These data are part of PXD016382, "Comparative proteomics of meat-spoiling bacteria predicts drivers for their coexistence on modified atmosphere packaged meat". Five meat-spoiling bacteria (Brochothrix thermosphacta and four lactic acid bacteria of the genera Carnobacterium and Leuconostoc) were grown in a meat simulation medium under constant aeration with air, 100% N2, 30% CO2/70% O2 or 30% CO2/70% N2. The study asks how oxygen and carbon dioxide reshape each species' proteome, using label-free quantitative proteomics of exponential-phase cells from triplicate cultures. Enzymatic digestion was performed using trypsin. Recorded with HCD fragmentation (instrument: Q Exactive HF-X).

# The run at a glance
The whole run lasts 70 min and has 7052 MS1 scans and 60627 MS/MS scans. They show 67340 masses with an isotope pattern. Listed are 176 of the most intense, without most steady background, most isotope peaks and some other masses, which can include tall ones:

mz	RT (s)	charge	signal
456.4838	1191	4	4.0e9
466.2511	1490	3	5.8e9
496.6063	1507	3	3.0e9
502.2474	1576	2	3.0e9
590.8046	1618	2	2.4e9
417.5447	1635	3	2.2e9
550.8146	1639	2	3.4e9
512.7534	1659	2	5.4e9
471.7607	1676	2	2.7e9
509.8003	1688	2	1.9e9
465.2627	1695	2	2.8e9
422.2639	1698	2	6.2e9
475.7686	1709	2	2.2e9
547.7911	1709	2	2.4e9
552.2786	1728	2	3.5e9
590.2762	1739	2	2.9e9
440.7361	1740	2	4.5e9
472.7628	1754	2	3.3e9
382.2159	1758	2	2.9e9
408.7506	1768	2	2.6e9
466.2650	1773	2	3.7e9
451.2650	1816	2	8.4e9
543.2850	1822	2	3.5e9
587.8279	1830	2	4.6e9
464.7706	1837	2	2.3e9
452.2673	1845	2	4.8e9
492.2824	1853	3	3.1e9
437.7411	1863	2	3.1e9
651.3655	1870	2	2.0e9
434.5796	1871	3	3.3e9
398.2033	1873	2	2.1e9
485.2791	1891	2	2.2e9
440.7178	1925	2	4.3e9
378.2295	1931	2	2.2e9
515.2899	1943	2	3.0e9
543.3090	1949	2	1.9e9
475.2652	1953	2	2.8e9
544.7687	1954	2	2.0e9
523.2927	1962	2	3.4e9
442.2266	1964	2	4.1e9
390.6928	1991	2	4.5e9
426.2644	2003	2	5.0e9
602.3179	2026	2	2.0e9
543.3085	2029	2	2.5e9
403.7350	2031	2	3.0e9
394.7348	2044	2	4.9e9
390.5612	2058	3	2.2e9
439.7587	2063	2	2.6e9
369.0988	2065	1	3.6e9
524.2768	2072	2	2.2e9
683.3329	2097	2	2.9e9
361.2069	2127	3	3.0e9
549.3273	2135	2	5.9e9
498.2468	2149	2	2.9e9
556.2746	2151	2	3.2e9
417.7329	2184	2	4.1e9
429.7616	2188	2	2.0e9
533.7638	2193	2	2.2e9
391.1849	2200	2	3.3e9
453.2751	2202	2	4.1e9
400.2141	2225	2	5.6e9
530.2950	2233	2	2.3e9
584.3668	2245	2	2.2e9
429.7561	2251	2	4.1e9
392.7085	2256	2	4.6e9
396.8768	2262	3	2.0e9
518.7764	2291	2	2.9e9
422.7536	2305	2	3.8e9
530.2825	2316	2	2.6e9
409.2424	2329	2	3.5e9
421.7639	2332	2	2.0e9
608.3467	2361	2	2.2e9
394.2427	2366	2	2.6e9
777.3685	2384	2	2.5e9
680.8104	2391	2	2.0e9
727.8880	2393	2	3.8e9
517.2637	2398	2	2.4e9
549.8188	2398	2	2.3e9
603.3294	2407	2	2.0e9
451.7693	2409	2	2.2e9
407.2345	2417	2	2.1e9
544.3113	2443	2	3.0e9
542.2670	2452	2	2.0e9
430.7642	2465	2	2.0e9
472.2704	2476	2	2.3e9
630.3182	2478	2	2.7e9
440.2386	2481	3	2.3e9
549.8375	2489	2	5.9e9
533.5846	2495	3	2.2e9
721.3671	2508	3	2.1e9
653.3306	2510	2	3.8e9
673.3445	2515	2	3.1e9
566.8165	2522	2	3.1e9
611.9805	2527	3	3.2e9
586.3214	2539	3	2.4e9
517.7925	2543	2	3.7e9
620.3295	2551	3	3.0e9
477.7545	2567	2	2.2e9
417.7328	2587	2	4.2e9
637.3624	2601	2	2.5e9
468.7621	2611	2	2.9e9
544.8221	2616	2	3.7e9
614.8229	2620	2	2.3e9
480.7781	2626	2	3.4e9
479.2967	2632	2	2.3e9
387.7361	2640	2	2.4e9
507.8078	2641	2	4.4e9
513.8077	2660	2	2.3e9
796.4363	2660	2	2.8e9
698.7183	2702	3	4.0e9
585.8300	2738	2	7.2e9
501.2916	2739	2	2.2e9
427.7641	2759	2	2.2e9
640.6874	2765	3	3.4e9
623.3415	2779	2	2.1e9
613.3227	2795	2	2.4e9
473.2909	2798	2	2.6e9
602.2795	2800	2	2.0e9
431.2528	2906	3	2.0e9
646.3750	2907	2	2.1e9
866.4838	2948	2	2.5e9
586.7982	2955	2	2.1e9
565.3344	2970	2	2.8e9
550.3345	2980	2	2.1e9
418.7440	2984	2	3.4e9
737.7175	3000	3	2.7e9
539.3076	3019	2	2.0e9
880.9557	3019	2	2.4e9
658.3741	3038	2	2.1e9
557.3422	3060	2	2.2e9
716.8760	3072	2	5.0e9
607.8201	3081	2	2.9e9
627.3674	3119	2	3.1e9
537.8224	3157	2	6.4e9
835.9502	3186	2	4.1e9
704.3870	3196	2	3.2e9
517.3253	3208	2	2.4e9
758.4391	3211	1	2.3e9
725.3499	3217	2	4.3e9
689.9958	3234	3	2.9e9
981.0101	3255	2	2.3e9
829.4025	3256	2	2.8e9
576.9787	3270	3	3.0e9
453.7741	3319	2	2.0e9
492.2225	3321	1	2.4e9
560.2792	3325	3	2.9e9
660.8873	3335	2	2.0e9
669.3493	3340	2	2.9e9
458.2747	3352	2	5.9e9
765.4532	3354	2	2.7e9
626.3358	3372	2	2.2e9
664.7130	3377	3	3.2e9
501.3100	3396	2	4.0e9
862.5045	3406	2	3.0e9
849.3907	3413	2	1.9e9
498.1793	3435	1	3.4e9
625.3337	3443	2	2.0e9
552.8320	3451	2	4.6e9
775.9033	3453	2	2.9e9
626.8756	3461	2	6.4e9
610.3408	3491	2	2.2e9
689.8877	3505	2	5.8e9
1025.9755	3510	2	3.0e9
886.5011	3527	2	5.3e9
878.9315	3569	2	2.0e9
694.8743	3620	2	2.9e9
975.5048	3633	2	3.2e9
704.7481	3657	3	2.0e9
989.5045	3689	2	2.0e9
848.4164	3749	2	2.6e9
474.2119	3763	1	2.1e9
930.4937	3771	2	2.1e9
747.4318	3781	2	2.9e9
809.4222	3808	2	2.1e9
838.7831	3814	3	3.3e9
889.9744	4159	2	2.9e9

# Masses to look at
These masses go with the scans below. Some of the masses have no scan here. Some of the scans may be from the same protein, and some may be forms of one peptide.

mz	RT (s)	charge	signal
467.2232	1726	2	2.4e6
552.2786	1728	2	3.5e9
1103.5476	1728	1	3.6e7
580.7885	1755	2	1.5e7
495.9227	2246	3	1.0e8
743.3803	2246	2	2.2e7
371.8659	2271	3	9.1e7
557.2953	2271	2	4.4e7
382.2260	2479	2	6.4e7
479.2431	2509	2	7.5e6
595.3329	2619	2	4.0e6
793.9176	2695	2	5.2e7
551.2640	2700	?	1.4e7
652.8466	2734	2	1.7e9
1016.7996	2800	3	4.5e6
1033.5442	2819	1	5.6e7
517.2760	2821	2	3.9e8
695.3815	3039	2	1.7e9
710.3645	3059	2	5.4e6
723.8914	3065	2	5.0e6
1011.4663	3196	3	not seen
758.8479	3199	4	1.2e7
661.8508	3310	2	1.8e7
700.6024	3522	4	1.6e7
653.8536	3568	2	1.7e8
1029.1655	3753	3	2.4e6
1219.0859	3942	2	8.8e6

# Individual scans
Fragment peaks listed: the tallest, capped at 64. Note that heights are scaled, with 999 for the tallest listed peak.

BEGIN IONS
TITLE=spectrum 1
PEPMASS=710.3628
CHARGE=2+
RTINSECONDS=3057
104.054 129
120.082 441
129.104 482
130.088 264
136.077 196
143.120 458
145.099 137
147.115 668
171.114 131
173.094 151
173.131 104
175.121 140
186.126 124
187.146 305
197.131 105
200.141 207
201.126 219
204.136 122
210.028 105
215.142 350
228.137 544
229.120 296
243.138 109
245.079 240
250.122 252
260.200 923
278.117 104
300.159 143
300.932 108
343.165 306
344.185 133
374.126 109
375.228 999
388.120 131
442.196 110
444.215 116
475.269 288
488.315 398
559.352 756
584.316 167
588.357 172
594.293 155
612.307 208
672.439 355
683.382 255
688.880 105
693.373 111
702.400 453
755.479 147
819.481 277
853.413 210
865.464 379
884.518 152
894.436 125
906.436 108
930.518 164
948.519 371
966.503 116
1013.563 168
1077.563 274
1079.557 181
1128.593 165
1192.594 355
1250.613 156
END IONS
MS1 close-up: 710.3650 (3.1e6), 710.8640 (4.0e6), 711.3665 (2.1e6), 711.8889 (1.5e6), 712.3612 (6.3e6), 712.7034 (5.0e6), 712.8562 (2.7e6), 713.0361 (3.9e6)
Rank 1: GGLDEEM(+15.99)IAIDLK [near certain]
Source protein: Bacteriocin immunity protein (KII88_04695, A0AB35FZ65)
Peak labels: y1 147.115, y2 260.200, y3 375.228, y4 488.315, y5 559.352, y6 672.439, y7 819.481, y8 948.519, y9 1077.563, y10 1192.594, b3 228.137, b4 343.165, y1-H2O 129.104, y1-NH3 130.088, y7-CH4SO 755.479, y8-CH4SO 884.518, y9-CH4SO 1013.563, y10-CH4SO 1128.593, a3 200.141, internal GL-CO 143.120, internal GL 171.114, internal LD-CO 201.126, internal LD 229.120, internal DE 245.079, internal AID 300.159, internal DEE 374.126, M immonium 104.054

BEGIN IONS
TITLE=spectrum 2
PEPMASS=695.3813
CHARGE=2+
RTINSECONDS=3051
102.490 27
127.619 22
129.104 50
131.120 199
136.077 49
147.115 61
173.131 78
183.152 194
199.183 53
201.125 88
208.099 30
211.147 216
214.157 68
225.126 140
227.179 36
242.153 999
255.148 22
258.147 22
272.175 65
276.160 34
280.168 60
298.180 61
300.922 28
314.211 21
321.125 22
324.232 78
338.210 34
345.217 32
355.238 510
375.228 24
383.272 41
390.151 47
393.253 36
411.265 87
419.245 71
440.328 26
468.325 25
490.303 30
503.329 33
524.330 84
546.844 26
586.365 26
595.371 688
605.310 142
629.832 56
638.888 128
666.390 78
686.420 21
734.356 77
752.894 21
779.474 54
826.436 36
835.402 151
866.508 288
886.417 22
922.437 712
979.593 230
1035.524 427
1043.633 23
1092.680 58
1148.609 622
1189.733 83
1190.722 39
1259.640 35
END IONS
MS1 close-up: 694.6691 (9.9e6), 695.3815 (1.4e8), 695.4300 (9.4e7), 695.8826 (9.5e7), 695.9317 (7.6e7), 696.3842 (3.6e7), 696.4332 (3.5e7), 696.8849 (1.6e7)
Rank 1: IQLISTEGEFPR [near certain]
Source protein: Lactonase family protein (KII88_00795, A0AB35FXC4)
Peak labels: y2 272.175, y3 419.245, y5 605.310, y6 734.356, y7 835.402, y8 922.437, y9 1035.524, y10 1148.609, b2 242.153, b3 355.238, b4 468.325, y2-NH3 255.148, y11-NH3 1259.640, y11-H2O^2 629.832, b2-NH3 225.126, b3-NH3 338.210, a2 214.157, a4 440.328, internal IS-CO 173.131, internal LI-CO 199.183, internal IS 201.125, internal LI 227.179, internal LIS 314.211

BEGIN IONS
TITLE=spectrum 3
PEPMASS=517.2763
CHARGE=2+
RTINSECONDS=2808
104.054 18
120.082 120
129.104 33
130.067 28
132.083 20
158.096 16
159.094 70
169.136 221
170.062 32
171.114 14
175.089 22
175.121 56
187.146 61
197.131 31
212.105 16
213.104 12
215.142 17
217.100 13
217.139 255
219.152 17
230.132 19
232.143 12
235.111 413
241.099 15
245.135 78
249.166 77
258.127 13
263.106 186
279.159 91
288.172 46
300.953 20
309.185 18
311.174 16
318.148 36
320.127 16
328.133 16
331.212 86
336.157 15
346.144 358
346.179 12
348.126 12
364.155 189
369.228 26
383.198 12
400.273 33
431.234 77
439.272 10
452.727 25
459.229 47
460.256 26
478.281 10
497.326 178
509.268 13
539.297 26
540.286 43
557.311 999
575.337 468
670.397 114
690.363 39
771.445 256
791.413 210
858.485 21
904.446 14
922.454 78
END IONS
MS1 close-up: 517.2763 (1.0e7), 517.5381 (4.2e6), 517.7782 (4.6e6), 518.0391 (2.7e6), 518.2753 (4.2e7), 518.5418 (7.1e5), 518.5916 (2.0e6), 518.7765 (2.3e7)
Rank 1: DFTIPEGVR [near certain]
Source protein: Lactonase family protein (KII88_00795, A0AB35FXC4)
Peak labels: y1 175.121, y3 331.212, y4 460.256, y5 557.311, y5^2 279.159, y6 670.397, y7 771.445, b2 263.106, b3 364.155, y1-NH3 158.096, y5-H2O 539.297, y5-NH3 540.286, b3-H2O 346.144, b4-H2O 459.229, a2 235.111, a3 336.157, internal TI-CO 187.146, internal TI-H2O 197.131, internal TI 215.142, internal PEGV 383.198, F immonium 120.082
Probably mixed in: IMTDPFVGR (2+, m/z 518.28): y2 232.143, b2 245.135, y4 478.281, y5 575.337, y6 690.363, y7 791.413, y8 922.454

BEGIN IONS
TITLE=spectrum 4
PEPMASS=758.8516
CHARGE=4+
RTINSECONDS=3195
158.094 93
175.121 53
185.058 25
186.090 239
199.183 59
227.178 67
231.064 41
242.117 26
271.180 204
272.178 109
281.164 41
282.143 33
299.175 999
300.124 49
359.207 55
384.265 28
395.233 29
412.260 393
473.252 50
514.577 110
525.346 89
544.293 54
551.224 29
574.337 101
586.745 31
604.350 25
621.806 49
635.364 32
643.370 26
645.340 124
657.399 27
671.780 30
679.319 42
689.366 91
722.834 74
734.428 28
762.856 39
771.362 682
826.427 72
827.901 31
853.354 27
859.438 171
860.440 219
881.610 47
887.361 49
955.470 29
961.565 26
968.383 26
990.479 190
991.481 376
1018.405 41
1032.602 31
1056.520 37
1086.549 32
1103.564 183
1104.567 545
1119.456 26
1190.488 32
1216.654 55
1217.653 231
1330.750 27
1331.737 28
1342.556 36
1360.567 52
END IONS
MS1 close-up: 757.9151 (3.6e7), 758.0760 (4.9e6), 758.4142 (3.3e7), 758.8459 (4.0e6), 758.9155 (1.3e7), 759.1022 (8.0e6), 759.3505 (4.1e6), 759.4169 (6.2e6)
Rank 1: DDGSFEHVMTASTIPSDWTEHN(+0.98)GSAALR [near certain]
Source protein: Lactonase family protein (KII88_00795, A0AB35FXC4)
Peak labels: y1 175.121, y6 574.337, y7 689.366, y8 826.427, y9 955.470, y10 1056.520, y11^2 621.806, y12^2 679.319, y13^2 722.834, y14^2 771.362, y14^3 514.577, y15^2 827.901, b2 231.064, b8 887.361, b9 1018.405, b10 1119.456, b11 1190.488, y1-NH3 158.094, y2-NH3 271.180, y14-NH3^2 762.856, b10-H2O^2 551.224, b11-H2O^2 586.745, b13-H2O 1360.567, internal PSD 300.124

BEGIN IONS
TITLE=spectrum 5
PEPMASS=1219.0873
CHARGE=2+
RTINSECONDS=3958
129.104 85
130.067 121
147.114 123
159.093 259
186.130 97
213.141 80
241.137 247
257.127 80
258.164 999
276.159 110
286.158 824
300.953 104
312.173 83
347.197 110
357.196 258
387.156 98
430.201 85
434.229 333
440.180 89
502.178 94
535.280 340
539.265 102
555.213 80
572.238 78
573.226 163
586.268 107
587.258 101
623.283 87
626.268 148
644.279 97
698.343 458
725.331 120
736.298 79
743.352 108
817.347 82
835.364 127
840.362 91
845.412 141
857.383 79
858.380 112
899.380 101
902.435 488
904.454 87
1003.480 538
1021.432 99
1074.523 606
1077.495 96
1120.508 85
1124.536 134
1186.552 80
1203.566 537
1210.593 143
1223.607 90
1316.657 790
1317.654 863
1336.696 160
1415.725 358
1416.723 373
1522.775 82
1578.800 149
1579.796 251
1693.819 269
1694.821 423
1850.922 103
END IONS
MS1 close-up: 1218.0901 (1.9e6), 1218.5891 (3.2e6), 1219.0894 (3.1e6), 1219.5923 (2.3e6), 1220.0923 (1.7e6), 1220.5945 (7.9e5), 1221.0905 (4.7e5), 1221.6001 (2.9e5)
Rank 1: (-17.03)-QQLWDNM(+15.99)SVLVTDATLSEMEK [very likely]
Source protein: Bacteriocin immunity protein (KII88_04695, A0AB35FZ65)
Peak labels: y1 147.114, y2 276.159, y5 623.283, y10 1124.536, y11 1223.607, y12 1336.696, y14 1522.775, b4 539.265, y1-H2O 129.104, W immonium 159.093
Probably mixed in: WVANDGVDYVLEATGFYTSAEK (2+, m/z 1218.09): b2 286.158, y3 347.197, b3 357.196, y4 434.229, y5 535.280, b5 586.268, y6 698.343, y7 845.412, b8 857.383, y8 902.435, y9 1003.480, y10 1074.523, y11 1203.566, y12 1316.657, y13 1415.725, y15 1693.819

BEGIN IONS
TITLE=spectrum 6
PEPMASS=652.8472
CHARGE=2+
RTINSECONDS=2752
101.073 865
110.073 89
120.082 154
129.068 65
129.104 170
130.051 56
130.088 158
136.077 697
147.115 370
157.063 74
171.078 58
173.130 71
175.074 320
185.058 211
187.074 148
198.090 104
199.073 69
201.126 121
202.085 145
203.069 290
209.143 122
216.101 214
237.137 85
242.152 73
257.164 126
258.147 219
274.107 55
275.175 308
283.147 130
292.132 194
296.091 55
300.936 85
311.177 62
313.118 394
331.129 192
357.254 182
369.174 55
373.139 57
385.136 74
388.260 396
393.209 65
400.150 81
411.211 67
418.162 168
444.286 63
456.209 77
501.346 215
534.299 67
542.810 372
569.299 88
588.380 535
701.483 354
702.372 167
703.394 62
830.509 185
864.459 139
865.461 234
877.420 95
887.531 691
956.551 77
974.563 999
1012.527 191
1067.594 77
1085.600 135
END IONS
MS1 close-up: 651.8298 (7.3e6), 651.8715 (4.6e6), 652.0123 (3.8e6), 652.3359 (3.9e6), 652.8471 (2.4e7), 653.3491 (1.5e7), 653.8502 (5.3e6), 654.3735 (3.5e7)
Rank 1: DSQSGELSLLQK [near certain]
Source protein: Lactonase family protein (KII88_00795, A0AB35FXC4)
Peak labels: y1 147.115, y2 275.175, y3 388.260, y4 501.346, y5 588.380, y7 830.509, y8 887.531, y9 974.563, b2 203.069, b3 331.129, b4 418.162, y1-H2O 129.104, y1-NH3 130.088, y2-H2O 257.164, y2-NH3 258.147, y9-H2O 956.551, y10-NH3 1085.600, y10-H2O^2 542.810, b2-H2O 185.058, b3-H2O 313.118, b4-H2O 400.150, a2 175.074, internal LS-CO 173.130, internal GE 187.074, internal SQ-H2O 198.090, internal LS 201.126, internal SQ 216.101, internal LQ 242.152, internal SGE 274.107, Q immonium 101.073
Probably mixed in: AGYFYGEASPLK (2+, m/z 651.83): b2 129.068, b3 292.132, y3 357.254, y4 444.286, y8 864.459

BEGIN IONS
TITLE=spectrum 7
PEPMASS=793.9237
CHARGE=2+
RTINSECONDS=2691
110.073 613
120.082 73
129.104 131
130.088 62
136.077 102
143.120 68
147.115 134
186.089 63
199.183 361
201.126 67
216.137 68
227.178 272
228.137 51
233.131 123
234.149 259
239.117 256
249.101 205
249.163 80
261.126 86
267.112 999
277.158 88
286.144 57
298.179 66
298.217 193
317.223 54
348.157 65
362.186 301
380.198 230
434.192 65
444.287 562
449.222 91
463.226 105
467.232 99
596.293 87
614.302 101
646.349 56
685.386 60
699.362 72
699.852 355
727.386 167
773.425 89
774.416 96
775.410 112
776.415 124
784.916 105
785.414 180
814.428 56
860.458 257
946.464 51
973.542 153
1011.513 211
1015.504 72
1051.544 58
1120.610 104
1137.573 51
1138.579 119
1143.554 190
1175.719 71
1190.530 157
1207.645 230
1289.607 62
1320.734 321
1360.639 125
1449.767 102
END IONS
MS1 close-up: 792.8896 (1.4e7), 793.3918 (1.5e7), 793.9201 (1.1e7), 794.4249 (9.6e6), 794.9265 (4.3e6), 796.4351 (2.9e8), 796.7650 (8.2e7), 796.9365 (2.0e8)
Rank 1: HELSFLSSNQPLSK [near certain]
Source protein: Bacteriocin immunity protein (KII88_04695, A0AB35FZ65)
Peak labels: y1 147.115, y2 234.149, y4 444.287, y7 773.425, y8 860.458, y9 973.542, y10 1120.610, y11 1207.645, y12 1320.734, y13 1449.767, b2 267.112, b3 380.198, b4 467.232, b5 614.302, b6 727.386, b9 1015.504, b10 1143.554, y1-H2O 129.104, y1-NH3 130.088, y2-H2O 216.137, b2-H2O 249.101, b3-H2O 362.186, b4-H2O 449.222, b5-H2O 596.293, a2 239.117, precursor-H2O^2 784.916, precursor-NH3^2 785.414, internal LS 201.126, internal PLS 298.179, H immonium 110.073, F immonium 120.082
Probably mixed in: LIAVDENGEIVDGDK (2+, m/z 793.91): b2 227.178, b3 298.217, y4 434.192, y6 646.349, y9 946.464, y11 1190.530, y12 1289.607, y13 1360.639

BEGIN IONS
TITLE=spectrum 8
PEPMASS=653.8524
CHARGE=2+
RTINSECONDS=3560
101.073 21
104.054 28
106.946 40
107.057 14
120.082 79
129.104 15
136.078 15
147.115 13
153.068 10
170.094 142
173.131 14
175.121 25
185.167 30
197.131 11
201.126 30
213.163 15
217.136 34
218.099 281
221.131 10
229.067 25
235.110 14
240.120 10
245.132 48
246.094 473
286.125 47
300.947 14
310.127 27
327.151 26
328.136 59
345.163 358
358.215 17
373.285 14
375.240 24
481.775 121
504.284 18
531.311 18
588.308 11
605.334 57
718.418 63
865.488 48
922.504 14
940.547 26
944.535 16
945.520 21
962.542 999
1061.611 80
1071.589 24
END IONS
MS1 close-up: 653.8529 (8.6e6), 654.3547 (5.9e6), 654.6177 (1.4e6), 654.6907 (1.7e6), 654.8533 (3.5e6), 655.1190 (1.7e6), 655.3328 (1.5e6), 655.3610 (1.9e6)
Rank 1: NMVPFLTELSR [near certain]
Source protein: Bacteriocin immunity protein (KII88_04695, A0AB35FZ65)
Peak labels: y1 175.121, y3 375.240, y4 504.284, y5 605.334, y6 718.418, y7 865.488, y8 962.542, y8^2 481.775, y9 1061.611, y9^2 531.311, b2 246.094, b3 345.163, y3-NH3 358.215, y5-NH3 588.308, y8-H2O 944.535, y8-NH3 945.520, b2-NH3 229.067, b3-H2O 327.151, b3-NH3 328.136, a2 218.099, internal LS-CO 173.131, internal VP 197.131, internal LS 201.126, internal PF-CO 217.136, internal PF 245.132, M immonium 104.054, F immonium 120.082

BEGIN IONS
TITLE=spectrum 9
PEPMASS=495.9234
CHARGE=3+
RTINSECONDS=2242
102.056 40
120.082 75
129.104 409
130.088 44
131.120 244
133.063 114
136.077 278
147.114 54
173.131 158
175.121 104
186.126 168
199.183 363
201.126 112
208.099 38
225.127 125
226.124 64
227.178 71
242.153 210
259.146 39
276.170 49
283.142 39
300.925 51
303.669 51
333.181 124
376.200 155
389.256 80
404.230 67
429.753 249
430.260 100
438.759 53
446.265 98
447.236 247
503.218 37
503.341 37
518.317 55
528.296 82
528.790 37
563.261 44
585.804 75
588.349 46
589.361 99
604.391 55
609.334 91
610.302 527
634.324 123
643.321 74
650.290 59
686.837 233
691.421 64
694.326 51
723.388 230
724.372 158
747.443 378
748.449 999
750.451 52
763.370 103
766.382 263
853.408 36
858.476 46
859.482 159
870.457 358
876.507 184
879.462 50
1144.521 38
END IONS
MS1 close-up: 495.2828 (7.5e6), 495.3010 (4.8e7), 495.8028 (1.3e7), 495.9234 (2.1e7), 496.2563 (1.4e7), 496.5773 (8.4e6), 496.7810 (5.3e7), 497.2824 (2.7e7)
Rank 1: LSDDGKFIYASNR [near certain]
Source protein: Lactonase family protein (KII88_00795, A0AB35FXC4)
Peak labels: y1 175.121, y3 376.200, y4 447.236, y5 610.302, y6 723.388, y7 870.457, y9^2 528.296, y10^2 585.804, y11^2 643.321, y12^2 686.837, b2 201.126, b7 763.370, a2 173.131, F immonium 120.082, Y immonium 136.077

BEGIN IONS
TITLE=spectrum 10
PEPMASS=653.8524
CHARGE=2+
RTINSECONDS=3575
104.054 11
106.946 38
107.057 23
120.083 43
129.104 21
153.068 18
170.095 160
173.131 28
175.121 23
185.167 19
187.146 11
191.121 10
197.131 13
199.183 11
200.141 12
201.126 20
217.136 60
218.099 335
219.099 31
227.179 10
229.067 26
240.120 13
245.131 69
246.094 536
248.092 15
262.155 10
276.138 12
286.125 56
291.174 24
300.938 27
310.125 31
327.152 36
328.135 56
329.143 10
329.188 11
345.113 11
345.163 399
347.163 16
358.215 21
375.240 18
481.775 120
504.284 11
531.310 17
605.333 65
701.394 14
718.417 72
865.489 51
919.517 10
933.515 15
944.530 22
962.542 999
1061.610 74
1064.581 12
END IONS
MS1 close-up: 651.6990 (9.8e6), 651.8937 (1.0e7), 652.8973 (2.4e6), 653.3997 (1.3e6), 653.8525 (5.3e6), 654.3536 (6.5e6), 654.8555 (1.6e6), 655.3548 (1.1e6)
The same precursor as scan 8 and at about the same time. The peaks in common include scan 8's y4, y5, y6, y7, y8, y8^2, y9 and y9^2.
Rank 1: NMVPFLTELSR [near certain]
Source protein: Bacteriocin immunity protein (KII88_04695, A0AB35FZ65)
Peak labels: y1 175.121, y2 262.155, y3 375.240, y4 504.284, y5 605.333, y6 718.417, y7 865.489, y8 962.542, y8^2 481.775, y9 1061.610, y9^2 531.310, b2 246.094, b3 345.163, y3-NH3 358.215, y6-NH3 701.394, y8-H2O 944.530, b2-NH3 229.067, b3-H2O 327.152, b3-NH3 328.135, a2 218.099, internal LS-CO 173.131, internal VP 197.131, internal LS 201.126, internal PF-CO 217.136, internal PF 245.131, M immonium 104.054, F immonium 120.083

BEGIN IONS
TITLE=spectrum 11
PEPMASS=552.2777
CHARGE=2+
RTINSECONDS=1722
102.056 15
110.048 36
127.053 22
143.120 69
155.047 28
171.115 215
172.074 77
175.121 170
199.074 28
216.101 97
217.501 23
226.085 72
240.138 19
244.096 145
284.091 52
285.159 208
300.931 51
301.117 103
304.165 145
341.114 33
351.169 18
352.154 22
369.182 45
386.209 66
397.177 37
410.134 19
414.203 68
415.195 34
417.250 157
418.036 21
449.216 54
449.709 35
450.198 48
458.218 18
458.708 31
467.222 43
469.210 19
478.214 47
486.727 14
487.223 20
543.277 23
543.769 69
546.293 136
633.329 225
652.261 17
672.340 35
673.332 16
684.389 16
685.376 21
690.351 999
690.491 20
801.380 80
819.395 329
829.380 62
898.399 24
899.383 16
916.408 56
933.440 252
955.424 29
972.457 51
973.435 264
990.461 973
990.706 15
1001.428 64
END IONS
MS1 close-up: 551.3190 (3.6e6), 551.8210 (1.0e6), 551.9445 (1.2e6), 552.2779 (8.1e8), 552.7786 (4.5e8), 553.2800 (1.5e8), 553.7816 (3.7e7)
Rank 1: IGNEGSEIER [near certain]
Source protein: Lactonase family protein (KII88_00795, A0AB35FXC4)
Peak labels: y1 175.121, y2 304.165, y3 417.250, y4 546.293, y5 633.329, y6 690.351, y7 819.395, y8 933.440, y8^2 467.222, y9 990.461, b2 171.115, b3 285.159, b4 414.203, y6-H2O 672.340, y7-H2O 801.380, y8-NH3 916.408, y8-H2O^2 458.218, y8-NH3^2 458.708, y9-H2O 972.457, y9-NH3 973.435, y9-H2O^2 486.727, y9-NH3^2 487.223, b4-NH3 397.177, a2 143.120, a4 386.209, precursor-H2O^2 543.277, precursor-NH3^2 543.769, internal GN 172.074, internal NE-CO 216.101, internal NE-H2O 226.085, internal NE 244.096, internal GNE 301.117, E immonium 102.056

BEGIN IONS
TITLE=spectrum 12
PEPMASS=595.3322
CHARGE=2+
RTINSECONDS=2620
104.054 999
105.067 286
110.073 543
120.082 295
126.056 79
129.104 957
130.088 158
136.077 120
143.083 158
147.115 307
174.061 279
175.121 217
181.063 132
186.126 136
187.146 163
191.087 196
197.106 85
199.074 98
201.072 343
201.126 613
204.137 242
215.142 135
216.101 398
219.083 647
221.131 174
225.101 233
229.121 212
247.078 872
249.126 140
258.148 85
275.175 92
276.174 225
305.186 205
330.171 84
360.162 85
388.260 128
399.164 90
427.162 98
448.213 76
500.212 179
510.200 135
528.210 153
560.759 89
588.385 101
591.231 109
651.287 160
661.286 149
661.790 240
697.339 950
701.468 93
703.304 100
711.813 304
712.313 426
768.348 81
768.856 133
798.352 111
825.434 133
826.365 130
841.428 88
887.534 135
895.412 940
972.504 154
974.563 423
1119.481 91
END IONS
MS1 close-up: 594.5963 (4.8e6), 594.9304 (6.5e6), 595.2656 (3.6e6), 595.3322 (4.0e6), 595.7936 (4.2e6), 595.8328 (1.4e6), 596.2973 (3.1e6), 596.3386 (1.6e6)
Compared with scan 6, the neutral mass is about 115.03 Da lighter. The peaks in common include that scan's y1, y2, y3, y5, y8 and y9. Moved by the same mass: that scan's b3 to 216.101 (b2 here).
Rank 1: SQSGELSLLQK [very likely]
Source protein: Lactonase family protein (KII88_00795, A0AB35FXC4)
Peak labels: y1 147.115, y2 275.175, y3 388.260, y5 588.385, y6 701.468, y8 887.534, y9 974.563, b2 216.101, y1-H2O 129.104, y1-NH3 130.088, y2-NH3 258.148, b2-NH3 199.074

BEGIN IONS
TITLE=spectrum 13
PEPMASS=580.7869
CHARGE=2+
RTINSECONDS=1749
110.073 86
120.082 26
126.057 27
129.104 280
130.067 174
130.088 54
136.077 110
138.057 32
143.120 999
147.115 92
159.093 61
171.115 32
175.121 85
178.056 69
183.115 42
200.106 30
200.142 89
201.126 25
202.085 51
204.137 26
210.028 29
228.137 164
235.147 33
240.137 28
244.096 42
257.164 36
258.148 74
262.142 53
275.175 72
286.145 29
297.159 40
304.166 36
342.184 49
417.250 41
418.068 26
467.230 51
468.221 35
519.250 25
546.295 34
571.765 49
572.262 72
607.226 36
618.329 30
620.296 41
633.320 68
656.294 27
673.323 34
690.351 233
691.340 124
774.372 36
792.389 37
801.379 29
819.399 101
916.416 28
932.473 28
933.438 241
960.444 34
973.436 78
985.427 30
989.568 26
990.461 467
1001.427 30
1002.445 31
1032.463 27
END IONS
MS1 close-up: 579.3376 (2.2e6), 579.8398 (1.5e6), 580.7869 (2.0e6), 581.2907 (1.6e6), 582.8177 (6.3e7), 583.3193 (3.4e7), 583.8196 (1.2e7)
Against scan 11, the neutral mass is about 57.02 Da heavier. The peaks in common include scan 11's y1, y2, y3, y4, y6, y7, y8 and y9. Shifted by that mass: scan 11's b2 to 228.137, b3 to 342.184.
Rank 1: (+57.02)-IGNEGSEIER [likely]
Source protein: Lactonase family protein (KII88_00795, A0AB35FXC4), if the peptide is right
Peak labels: y1 175.121, y2 304.166, y3 417.250, y4 546.295, y6 690.351, y7 819.399, y8 933.438, y9 990.461, b1 171.115, b2 228.137, b3 342.184, y6-NH3 673.323, y7-H2O 801.379, y8-NH3 916.416, y9-NH3 973.436, a1 143.120, a2 200.142, internal NE 244.096

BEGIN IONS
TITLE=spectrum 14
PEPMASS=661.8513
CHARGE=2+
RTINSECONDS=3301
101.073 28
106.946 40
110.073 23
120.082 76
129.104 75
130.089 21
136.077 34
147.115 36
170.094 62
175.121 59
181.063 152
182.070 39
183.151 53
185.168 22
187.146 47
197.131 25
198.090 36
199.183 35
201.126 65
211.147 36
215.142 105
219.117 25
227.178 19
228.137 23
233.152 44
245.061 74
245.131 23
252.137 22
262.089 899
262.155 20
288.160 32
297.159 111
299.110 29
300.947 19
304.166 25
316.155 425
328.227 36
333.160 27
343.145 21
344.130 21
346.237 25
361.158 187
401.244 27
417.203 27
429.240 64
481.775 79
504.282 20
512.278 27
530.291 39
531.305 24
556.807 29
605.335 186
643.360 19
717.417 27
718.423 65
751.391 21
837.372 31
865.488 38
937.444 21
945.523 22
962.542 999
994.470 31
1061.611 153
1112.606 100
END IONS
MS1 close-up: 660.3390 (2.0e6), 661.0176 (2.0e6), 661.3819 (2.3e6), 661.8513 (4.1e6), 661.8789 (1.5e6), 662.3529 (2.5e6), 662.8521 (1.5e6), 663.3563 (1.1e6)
Against scan 8, the neutral mass is about 16.00 Da heavier. The peaks in common include that scan's y4, y5, y6, y7, y8, y8^2, y9 and y9^2. Moved by the same mass: that scan's b2 to 262.089, b3 to 361.158.
Rank 1: NM(+15.99)VPFLTELSR [near certain]
Source protein: Bacteriocin immunity protein (KII88_04695, A0AB35FZ65)
Peak labels: y1 175.121, y2 262.155, y4 504.282, y5 605.335, y6 718.423, y7 865.488, y8 962.542, y8^2 481.775, y9 1061.611, y9^2 531.305, b2 262.089, b3 361.158, y8-NH3 945.523, b2-CH4SO 198.090, b2-NH3 245.061, b3-CH4SO 297.159, b3-H2O 343.145, b3-NH3 344.130, a3 333.160, internal LT-CO 187.146, internal VP 197.131, internal LS 201.126, internal LT 215.142, internal PF 245.131, F immonium 120.082

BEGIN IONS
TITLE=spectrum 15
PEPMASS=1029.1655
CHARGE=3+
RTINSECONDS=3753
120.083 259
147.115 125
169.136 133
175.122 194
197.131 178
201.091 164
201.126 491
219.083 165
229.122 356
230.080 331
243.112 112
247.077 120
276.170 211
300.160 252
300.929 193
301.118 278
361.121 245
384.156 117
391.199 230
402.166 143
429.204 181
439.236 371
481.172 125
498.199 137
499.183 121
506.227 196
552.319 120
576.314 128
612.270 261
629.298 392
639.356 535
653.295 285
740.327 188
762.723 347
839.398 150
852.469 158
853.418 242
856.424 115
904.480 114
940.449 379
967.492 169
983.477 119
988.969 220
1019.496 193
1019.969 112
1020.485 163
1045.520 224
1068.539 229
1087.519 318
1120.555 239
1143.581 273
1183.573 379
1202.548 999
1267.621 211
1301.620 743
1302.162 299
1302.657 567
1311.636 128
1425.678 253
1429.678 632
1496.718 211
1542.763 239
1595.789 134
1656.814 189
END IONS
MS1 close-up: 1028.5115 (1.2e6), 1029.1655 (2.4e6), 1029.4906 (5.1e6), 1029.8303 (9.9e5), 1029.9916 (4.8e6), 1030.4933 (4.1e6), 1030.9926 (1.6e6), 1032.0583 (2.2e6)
Rank 1: DMNWDINQNFLVVANQDTDNVSLYTR [near certain]
Source protein: Lactonase family protein (KII88_00795, A0AB35FXC4)
Peak labels: y1 175.122, y2 276.170, y3 439.236, y4 552.319, y5 639.356, y7 852.469, y8 967.492, y9 1068.539, y10 1183.573, y11 1311.636, y12 1425.678, y13 1496.718, y14 1595.789, y16^2 904.480, b2 247.077, b3 361.121, a2 219.083, F immonium 120.083
Probably mixed in: DNATNLQVDFSSLFDSER (2+, m/z 1029.48): b2 230.080, b3 301.118, y3 391.199, b4 402.166, y4 506.227, b6 629.298, y5 653.295, y7 853.418, b8 856.424, y8 940.449, y9 1087.519, y10 1202.548, y11 1301.620, y12 1429.678, y13 1542.763, y14 1656.814

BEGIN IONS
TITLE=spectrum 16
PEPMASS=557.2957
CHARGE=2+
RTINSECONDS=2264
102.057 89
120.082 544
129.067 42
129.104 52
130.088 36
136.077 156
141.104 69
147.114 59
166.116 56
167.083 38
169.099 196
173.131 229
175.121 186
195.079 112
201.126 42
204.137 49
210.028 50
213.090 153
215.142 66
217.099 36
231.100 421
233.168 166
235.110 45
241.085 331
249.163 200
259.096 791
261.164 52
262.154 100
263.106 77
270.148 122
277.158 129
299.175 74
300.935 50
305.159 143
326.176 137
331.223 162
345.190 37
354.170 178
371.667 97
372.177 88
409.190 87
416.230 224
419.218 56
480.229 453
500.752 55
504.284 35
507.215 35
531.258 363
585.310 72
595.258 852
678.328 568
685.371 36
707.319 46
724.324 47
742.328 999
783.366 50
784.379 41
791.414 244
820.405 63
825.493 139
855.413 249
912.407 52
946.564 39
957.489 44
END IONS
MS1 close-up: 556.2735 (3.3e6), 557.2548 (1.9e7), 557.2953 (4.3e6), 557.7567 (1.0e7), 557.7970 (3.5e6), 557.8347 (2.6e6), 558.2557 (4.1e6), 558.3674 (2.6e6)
Rank 1: LYLDYDRR [very likely]
Source protein: Bacteriocin immunity protein (KII88_04695, A0AB35FZ65)
Peak labels: y1 175.121, y2 331.223, y4^2 305.159, y6^2 419.218, y7^2 500.752, b2 277.158, b6 783.366, y5-NH3 707.319, y6-NH3 820.405, a2 249.163, Y immonium 136.077

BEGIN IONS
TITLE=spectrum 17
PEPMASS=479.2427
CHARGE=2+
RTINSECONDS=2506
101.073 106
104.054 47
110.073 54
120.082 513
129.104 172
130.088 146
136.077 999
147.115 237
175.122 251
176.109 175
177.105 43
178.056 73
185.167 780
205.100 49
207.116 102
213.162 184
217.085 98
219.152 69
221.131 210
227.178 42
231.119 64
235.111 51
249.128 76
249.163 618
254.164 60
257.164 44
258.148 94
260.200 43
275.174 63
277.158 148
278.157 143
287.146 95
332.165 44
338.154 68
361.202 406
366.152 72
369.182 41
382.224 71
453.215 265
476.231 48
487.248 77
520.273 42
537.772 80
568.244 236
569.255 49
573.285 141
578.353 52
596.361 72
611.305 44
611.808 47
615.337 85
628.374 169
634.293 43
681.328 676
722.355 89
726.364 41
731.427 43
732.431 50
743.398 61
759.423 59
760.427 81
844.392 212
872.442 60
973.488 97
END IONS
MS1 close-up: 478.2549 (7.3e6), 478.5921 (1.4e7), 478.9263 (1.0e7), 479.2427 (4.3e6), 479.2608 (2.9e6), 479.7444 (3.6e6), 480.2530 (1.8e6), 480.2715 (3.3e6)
Rank 1: LYLDYDR [very likely]
Source protein: Bacteriocin immunity protein (KII88_04695, A0AB35FZ65)
Peak labels: y1 175.122, y3 453.215, y4 568.244, y5 681.328, y6 844.392, b2 277.158, y5-H2O^2 332.165, a2 249.163, Y immonium 136.077
Probably mixed in: RPQLTYTPDWR (3+, m/z 478.26): b2 254.164, y2 361.202, b3 382.224, y3 476.231, y4 573.285, b5 596.361, b6 759.423

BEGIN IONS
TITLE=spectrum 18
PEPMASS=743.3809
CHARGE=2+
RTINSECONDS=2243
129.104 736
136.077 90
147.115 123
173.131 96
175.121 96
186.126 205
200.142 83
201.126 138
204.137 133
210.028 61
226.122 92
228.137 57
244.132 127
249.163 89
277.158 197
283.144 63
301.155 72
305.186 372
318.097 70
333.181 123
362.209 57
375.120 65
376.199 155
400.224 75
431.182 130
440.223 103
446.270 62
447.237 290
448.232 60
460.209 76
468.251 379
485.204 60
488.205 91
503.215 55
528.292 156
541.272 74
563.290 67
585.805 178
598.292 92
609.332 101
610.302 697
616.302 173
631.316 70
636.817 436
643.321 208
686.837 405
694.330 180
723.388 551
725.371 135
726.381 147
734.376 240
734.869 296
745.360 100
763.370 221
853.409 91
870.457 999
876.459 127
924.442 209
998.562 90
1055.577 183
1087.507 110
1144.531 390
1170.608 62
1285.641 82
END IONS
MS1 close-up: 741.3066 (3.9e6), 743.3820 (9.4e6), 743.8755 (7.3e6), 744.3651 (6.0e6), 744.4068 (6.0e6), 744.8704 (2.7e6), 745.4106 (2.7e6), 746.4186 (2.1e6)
The same neutral mass as scan 9, at another charge and at about the same time. Shared peaks include scan 9's y4, y5, y6, y7, y9^2, y10^2, y11^2 and y12^2.
Rank 1: LSDDGKFIYASNR [near certain]
Source protein: Lactonase family protein (KII88_00795, A0AB35FXC4)
Peak labels: y1 175.121, y3 376.199, y4 447.237, y5 610.302, y6 723.388, y7 870.457, y8 998.562, y9 1055.577, y9^2 528.292, y10 1170.608, y10^2 585.805, y11 1285.641, y11^2 643.321, y12^2 686.837, b2 201.126, b4 431.182, b5 488.205, b6 616.302, b7 763.370, b8 876.459, b6-H2O 598.292, b7-H2O 745.360, a2 173.131, a5 460.209, precursor-H2O^2 734.376, precursor-NH3^2 734.869, internal GK 186.126, internal IY-CO 249.163, internal IY 277.158, internal DGK 301.155, internal SDD 318.097, internal SDDG 375.120, Y immonium 136.077

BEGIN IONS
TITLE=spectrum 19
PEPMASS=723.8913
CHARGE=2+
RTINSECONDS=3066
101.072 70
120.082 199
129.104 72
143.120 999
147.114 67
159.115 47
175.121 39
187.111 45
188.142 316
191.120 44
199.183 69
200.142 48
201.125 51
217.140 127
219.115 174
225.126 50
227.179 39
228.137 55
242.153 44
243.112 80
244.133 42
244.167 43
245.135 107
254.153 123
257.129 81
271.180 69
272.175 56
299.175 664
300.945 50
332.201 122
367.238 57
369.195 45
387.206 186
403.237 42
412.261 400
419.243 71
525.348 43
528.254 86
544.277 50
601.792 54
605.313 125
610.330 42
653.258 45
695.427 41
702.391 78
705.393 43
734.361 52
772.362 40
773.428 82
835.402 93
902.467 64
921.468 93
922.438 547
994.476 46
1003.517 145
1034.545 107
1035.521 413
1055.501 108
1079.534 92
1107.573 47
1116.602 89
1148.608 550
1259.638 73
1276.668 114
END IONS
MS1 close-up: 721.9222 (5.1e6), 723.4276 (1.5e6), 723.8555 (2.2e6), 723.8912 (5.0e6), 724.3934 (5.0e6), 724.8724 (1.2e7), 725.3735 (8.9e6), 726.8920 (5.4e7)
Against scan 2, the neutral mass is about 57.02 Da heavier. Shared peaks include that scan's y2, y3, y5, y6, y7, y8, y9 and y10. Shifted by that mass: that scan's b2 to 299.175, b3 to 412.261, b4 to 525.348.
Rank 1: (+57.02)-IQLISTEGEFPR [very likely]
Source protein: Lactonase family protein (KII88_00795, A0AB35FXC4)
Peak labels: y1 175.121, y2 272.175, y3 419.243, y5 605.313, y6 734.361, y7 835.402, y8 922.438, y9 1035.521, y10 1148.608, y11 1276.668, b2 299.175, b3 412.261, b4 525.348, y11-NH3 1259.638, a1 143.120, a2 271.180, internal LI-CO 199.183, internal IS 201.125, internal LI 227.179, internal QL 242.153, Q immonium 101.072, F immonium 120.082

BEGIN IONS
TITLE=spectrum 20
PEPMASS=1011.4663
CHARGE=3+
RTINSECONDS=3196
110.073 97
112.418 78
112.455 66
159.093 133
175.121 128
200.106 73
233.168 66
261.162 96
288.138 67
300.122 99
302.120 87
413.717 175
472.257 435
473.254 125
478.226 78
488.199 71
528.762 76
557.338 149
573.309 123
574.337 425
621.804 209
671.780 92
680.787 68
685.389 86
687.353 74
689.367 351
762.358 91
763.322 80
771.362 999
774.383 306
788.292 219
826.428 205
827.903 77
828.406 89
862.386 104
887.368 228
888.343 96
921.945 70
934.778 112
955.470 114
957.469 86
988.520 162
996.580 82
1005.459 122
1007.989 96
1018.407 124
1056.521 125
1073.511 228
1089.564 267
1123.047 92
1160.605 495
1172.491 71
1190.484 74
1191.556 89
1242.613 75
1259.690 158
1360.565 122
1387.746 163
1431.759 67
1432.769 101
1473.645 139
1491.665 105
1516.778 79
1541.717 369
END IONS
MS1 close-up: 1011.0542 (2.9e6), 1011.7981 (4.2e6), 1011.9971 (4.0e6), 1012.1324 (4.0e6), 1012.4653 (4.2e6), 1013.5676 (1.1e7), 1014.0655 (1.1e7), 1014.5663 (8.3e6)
Same neutral mass as scan 4, at another charge and at about the same time. Recurring here: that scan's y6, y7, y8, y9, y10, y11^2, y14^2 and y15^2.
Rank 1: DDGSFEHVMTASTIPSDWTEHN(+0.98)GSAALR [near certain]
Source protein: Lactonase family protein (KII88_00795, A0AB35FXC4)
Peak labels: y1 175.121, y6 574.337, y7 689.367, y8 826.428, y8^2 413.717, y9 955.470, y10 1056.521, y10^2 528.762, y11^2 621.804, y14 1541.717, y14^2 771.362, y15^2 827.903, y17^2 921.945, y18^2 957.469, y19^2 1007.989, y20^2 1073.511, y21^2 1123.047, y26^3 934.778, b7 788.292, b8 887.368, b9 1018.407, b11 1190.484, b14 1491.665, y14-H2O^2 762.358, b13-H2O 1360.565, b13-H2O^2 680.787, b14-H2O 1473.645, precursor-H2O^3 1005.459, internal WT 288.138, internal PSD 300.122, internal DW 302.120, H immonium 110.073, W immonium 159.093, y15^2+i 828.406

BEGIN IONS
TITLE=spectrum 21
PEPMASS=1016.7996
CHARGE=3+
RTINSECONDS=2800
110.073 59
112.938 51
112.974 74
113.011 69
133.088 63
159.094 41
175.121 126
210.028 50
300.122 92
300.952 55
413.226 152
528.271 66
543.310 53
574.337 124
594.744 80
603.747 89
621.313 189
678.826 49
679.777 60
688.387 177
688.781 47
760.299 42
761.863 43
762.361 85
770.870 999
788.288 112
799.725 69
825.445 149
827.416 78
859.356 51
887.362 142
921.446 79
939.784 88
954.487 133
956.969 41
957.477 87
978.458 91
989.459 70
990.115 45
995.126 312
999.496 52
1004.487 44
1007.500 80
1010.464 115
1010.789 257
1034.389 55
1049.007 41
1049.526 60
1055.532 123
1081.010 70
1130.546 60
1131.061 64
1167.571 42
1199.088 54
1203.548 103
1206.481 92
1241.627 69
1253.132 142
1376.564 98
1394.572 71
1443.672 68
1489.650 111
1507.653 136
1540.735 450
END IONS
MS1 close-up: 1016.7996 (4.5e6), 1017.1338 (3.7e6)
Rank 1: DDGSFEHVM(+15.99)TASTIPSDWTEHNGSAALR as its M+1 isotope [near certain]
Source protein: Lactonase family protein (KII88_00795, A0AB35FXC4)
Peak labels: y1 175.121, y6 574.337, y7 688.387, y8 825.445, y8^2 413.226, y9 954.487, y10 1055.532, y10^2 528.271, y11 1241.627, y11^2 621.313, y12^2 678.826, y13 1443.672, y14 1540.735, y14^2 770.870, y15^2 827.416, y17^2 921.446, y18^2 956.969, y19^2 1007.500, y20^2 1081.010, y21^2 1130.546, y22^2 1199.088, y26^3 939.784, b7 788.288, b8 887.362, b9 1034.389, b11 1206.481, b11^2 603.747, b13 1394.572, b14 1507.653, y14-H2O^2 761.863, y14-NH3^2 762.361, b11-H2O^2 594.744, b13-H2O 1376.564, b13-H2O^2 688.781, b14-H2O 1489.650, a7 760.299, precursor-CH4SO^3 995.126, precursor-H2O^3 1010.464, precursor-NH3^3 1010.789, internal PSD 300.122, H immonium 110.073, W immonium 159.094, y18^2+i 957.477

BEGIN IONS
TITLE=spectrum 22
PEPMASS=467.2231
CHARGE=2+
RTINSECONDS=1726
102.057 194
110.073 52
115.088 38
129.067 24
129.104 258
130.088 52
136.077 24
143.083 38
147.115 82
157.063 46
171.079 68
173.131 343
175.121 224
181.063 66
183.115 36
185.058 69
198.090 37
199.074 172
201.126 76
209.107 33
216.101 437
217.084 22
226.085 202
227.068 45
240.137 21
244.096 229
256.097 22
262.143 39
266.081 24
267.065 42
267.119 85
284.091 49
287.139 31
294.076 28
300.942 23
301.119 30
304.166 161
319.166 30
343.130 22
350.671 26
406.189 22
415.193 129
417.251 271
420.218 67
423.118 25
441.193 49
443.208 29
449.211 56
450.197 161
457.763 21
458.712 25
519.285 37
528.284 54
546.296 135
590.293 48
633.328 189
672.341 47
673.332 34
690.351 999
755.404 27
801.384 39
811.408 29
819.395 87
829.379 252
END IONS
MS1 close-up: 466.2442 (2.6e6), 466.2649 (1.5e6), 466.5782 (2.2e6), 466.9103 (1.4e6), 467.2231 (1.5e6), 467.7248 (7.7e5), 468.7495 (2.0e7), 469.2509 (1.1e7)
Compared with scan 11, the neutral mass is about 170.11 Da lighter. The two peak together, so the shorter may have broken off the longer in the ion source. Recurring here: scan 11's y1, y2, y3, y4, y5, y6 and y7. Moved by the same mass: that scan's b4 to 244.096 (b2 here).
Rank 1: NEGSEIER [near certain]
Source protein: Lactonase family protein (KII88_00795, A0AB35FXC4)
Peak labels: y1 175.121, y2 304.166, y3 417.251, y4 546.296, y5 633.328, y6 690.351, y7 819.395, b2 244.096, b3 301.119, y2-NH3 287.139, y4-H2O 528.284, y6-H2O 672.341, y7-H2O 801.384, b2-H2O 226.085, b2-NH3 227.068, b3-NH3 284.091, a2 216.101, precursor-NH3^2 458.712, internal SE-H2O 199.074, internal SE 217.084, E immonium 102.057

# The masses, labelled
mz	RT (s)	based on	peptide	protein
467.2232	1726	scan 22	NEGSEIER	Lactonase family protein (A0AB35FXC4)
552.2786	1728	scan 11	IGNEGSEIER	Lactonase family protein (A0AB35FXC4)
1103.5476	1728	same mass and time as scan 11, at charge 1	IGNEGSEIER	Lactonase family protein (A0AB35FXC4)
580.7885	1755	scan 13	(+57.02)-IGNEGSEIER (uncertain)	Lactonase family protein (A0AB35FXC4), if the peptide is right
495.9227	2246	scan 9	LSDDGKFIYASNR	Lactonase family protein (A0AB35FXC4)
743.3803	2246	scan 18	LSDDGKFIYASNR	Lactonase family protein (A0AB35FXC4)
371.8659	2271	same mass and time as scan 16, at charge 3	LYLDYDRR	Bacteriocin immunity protein (A0AB35FZ65)
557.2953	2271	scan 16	LYLDYDRR	Bacteriocin immunity protein (A0AB35FZ65)
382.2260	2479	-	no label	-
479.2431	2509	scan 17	LYLDYDR	Bacteriocin immunity protein (A0AB35FZ65)
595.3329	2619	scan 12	SQSGELSLLQK	Lactonase family protein (A0AB35FXC4)
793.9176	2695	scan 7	HELSFLSSNQPLSK	Bacteriocin immunity protein (A0AB35FZ65)
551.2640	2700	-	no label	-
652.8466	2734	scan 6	DSQSGELSLLQK	Lactonase family protein (A0AB35FXC4)
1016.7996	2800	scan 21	DDGSFEHVM(+15.99)TASTIPSDWTEHNGSAALR as its M+1 isotope	Lactonase family protein (A0AB35FXC4)
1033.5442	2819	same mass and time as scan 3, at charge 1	DFTIPEGVR	Lactonase family protein (A0AB35FXC4)
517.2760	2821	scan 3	DFTIPEGVR	Lactonase family protein (A0AB35FXC4)
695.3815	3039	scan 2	IQLISTEGEFPR	Lactonase family protein (A0AB35FXC4)
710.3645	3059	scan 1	GGLDEEM(+15.99)IAIDLK	Bacteriocin immunity protein (A0AB35FZ65)
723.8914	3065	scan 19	(+57.02)-IQLISTEGEFPR	Lactonase family protein (A0AB35FXC4)
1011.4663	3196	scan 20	DDGSFEHVMTASTIPSDWTEHN(+0.98)GSAALR	Lactonase family protein (A0AB35FXC4)
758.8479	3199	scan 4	DDGSFEHVMTASTIPSDWTEHN(+0.98)GSAALR	Lactonase family protein (A0AB35FXC4)
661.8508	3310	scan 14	NM(+15.99)VPFLTELSR	Bacteriocin immunity protein (A0AB35FZ65)
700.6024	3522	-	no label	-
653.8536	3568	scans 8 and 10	NMVPFLTELSR	Bacteriocin immunity protein (A0AB35FZ65)
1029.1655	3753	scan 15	DMNWDINQNFLVVANQDTDNVSLYTR	Lactonase family protein (A0AB35FXC4)
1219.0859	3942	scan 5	(-17.03)-QQLWDNM(+15.99)SVLVTDATLSEMEK	Bacteriocin immunity protein (A0AB35FZ65)

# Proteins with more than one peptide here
- Scans 1, 5, 7, 8, 10, 14, 16 and 17: 6 peptides of Bacteriocin immunity protein (KII88_04695, A0AB35FZ65). These scans cover residues 6-26 and 38-83 of its 100 residues.
- Scans 2, 3, 4, 6, 9, 11, 12, 15, 18, 19, 20, 21 and 22: 9 peptides of Lactonase family protein (KII88_00795, A0AB35FXC4). These scans cover residues 220-260 and 270-338 of its 343 residues. Scan 13 may belong here too.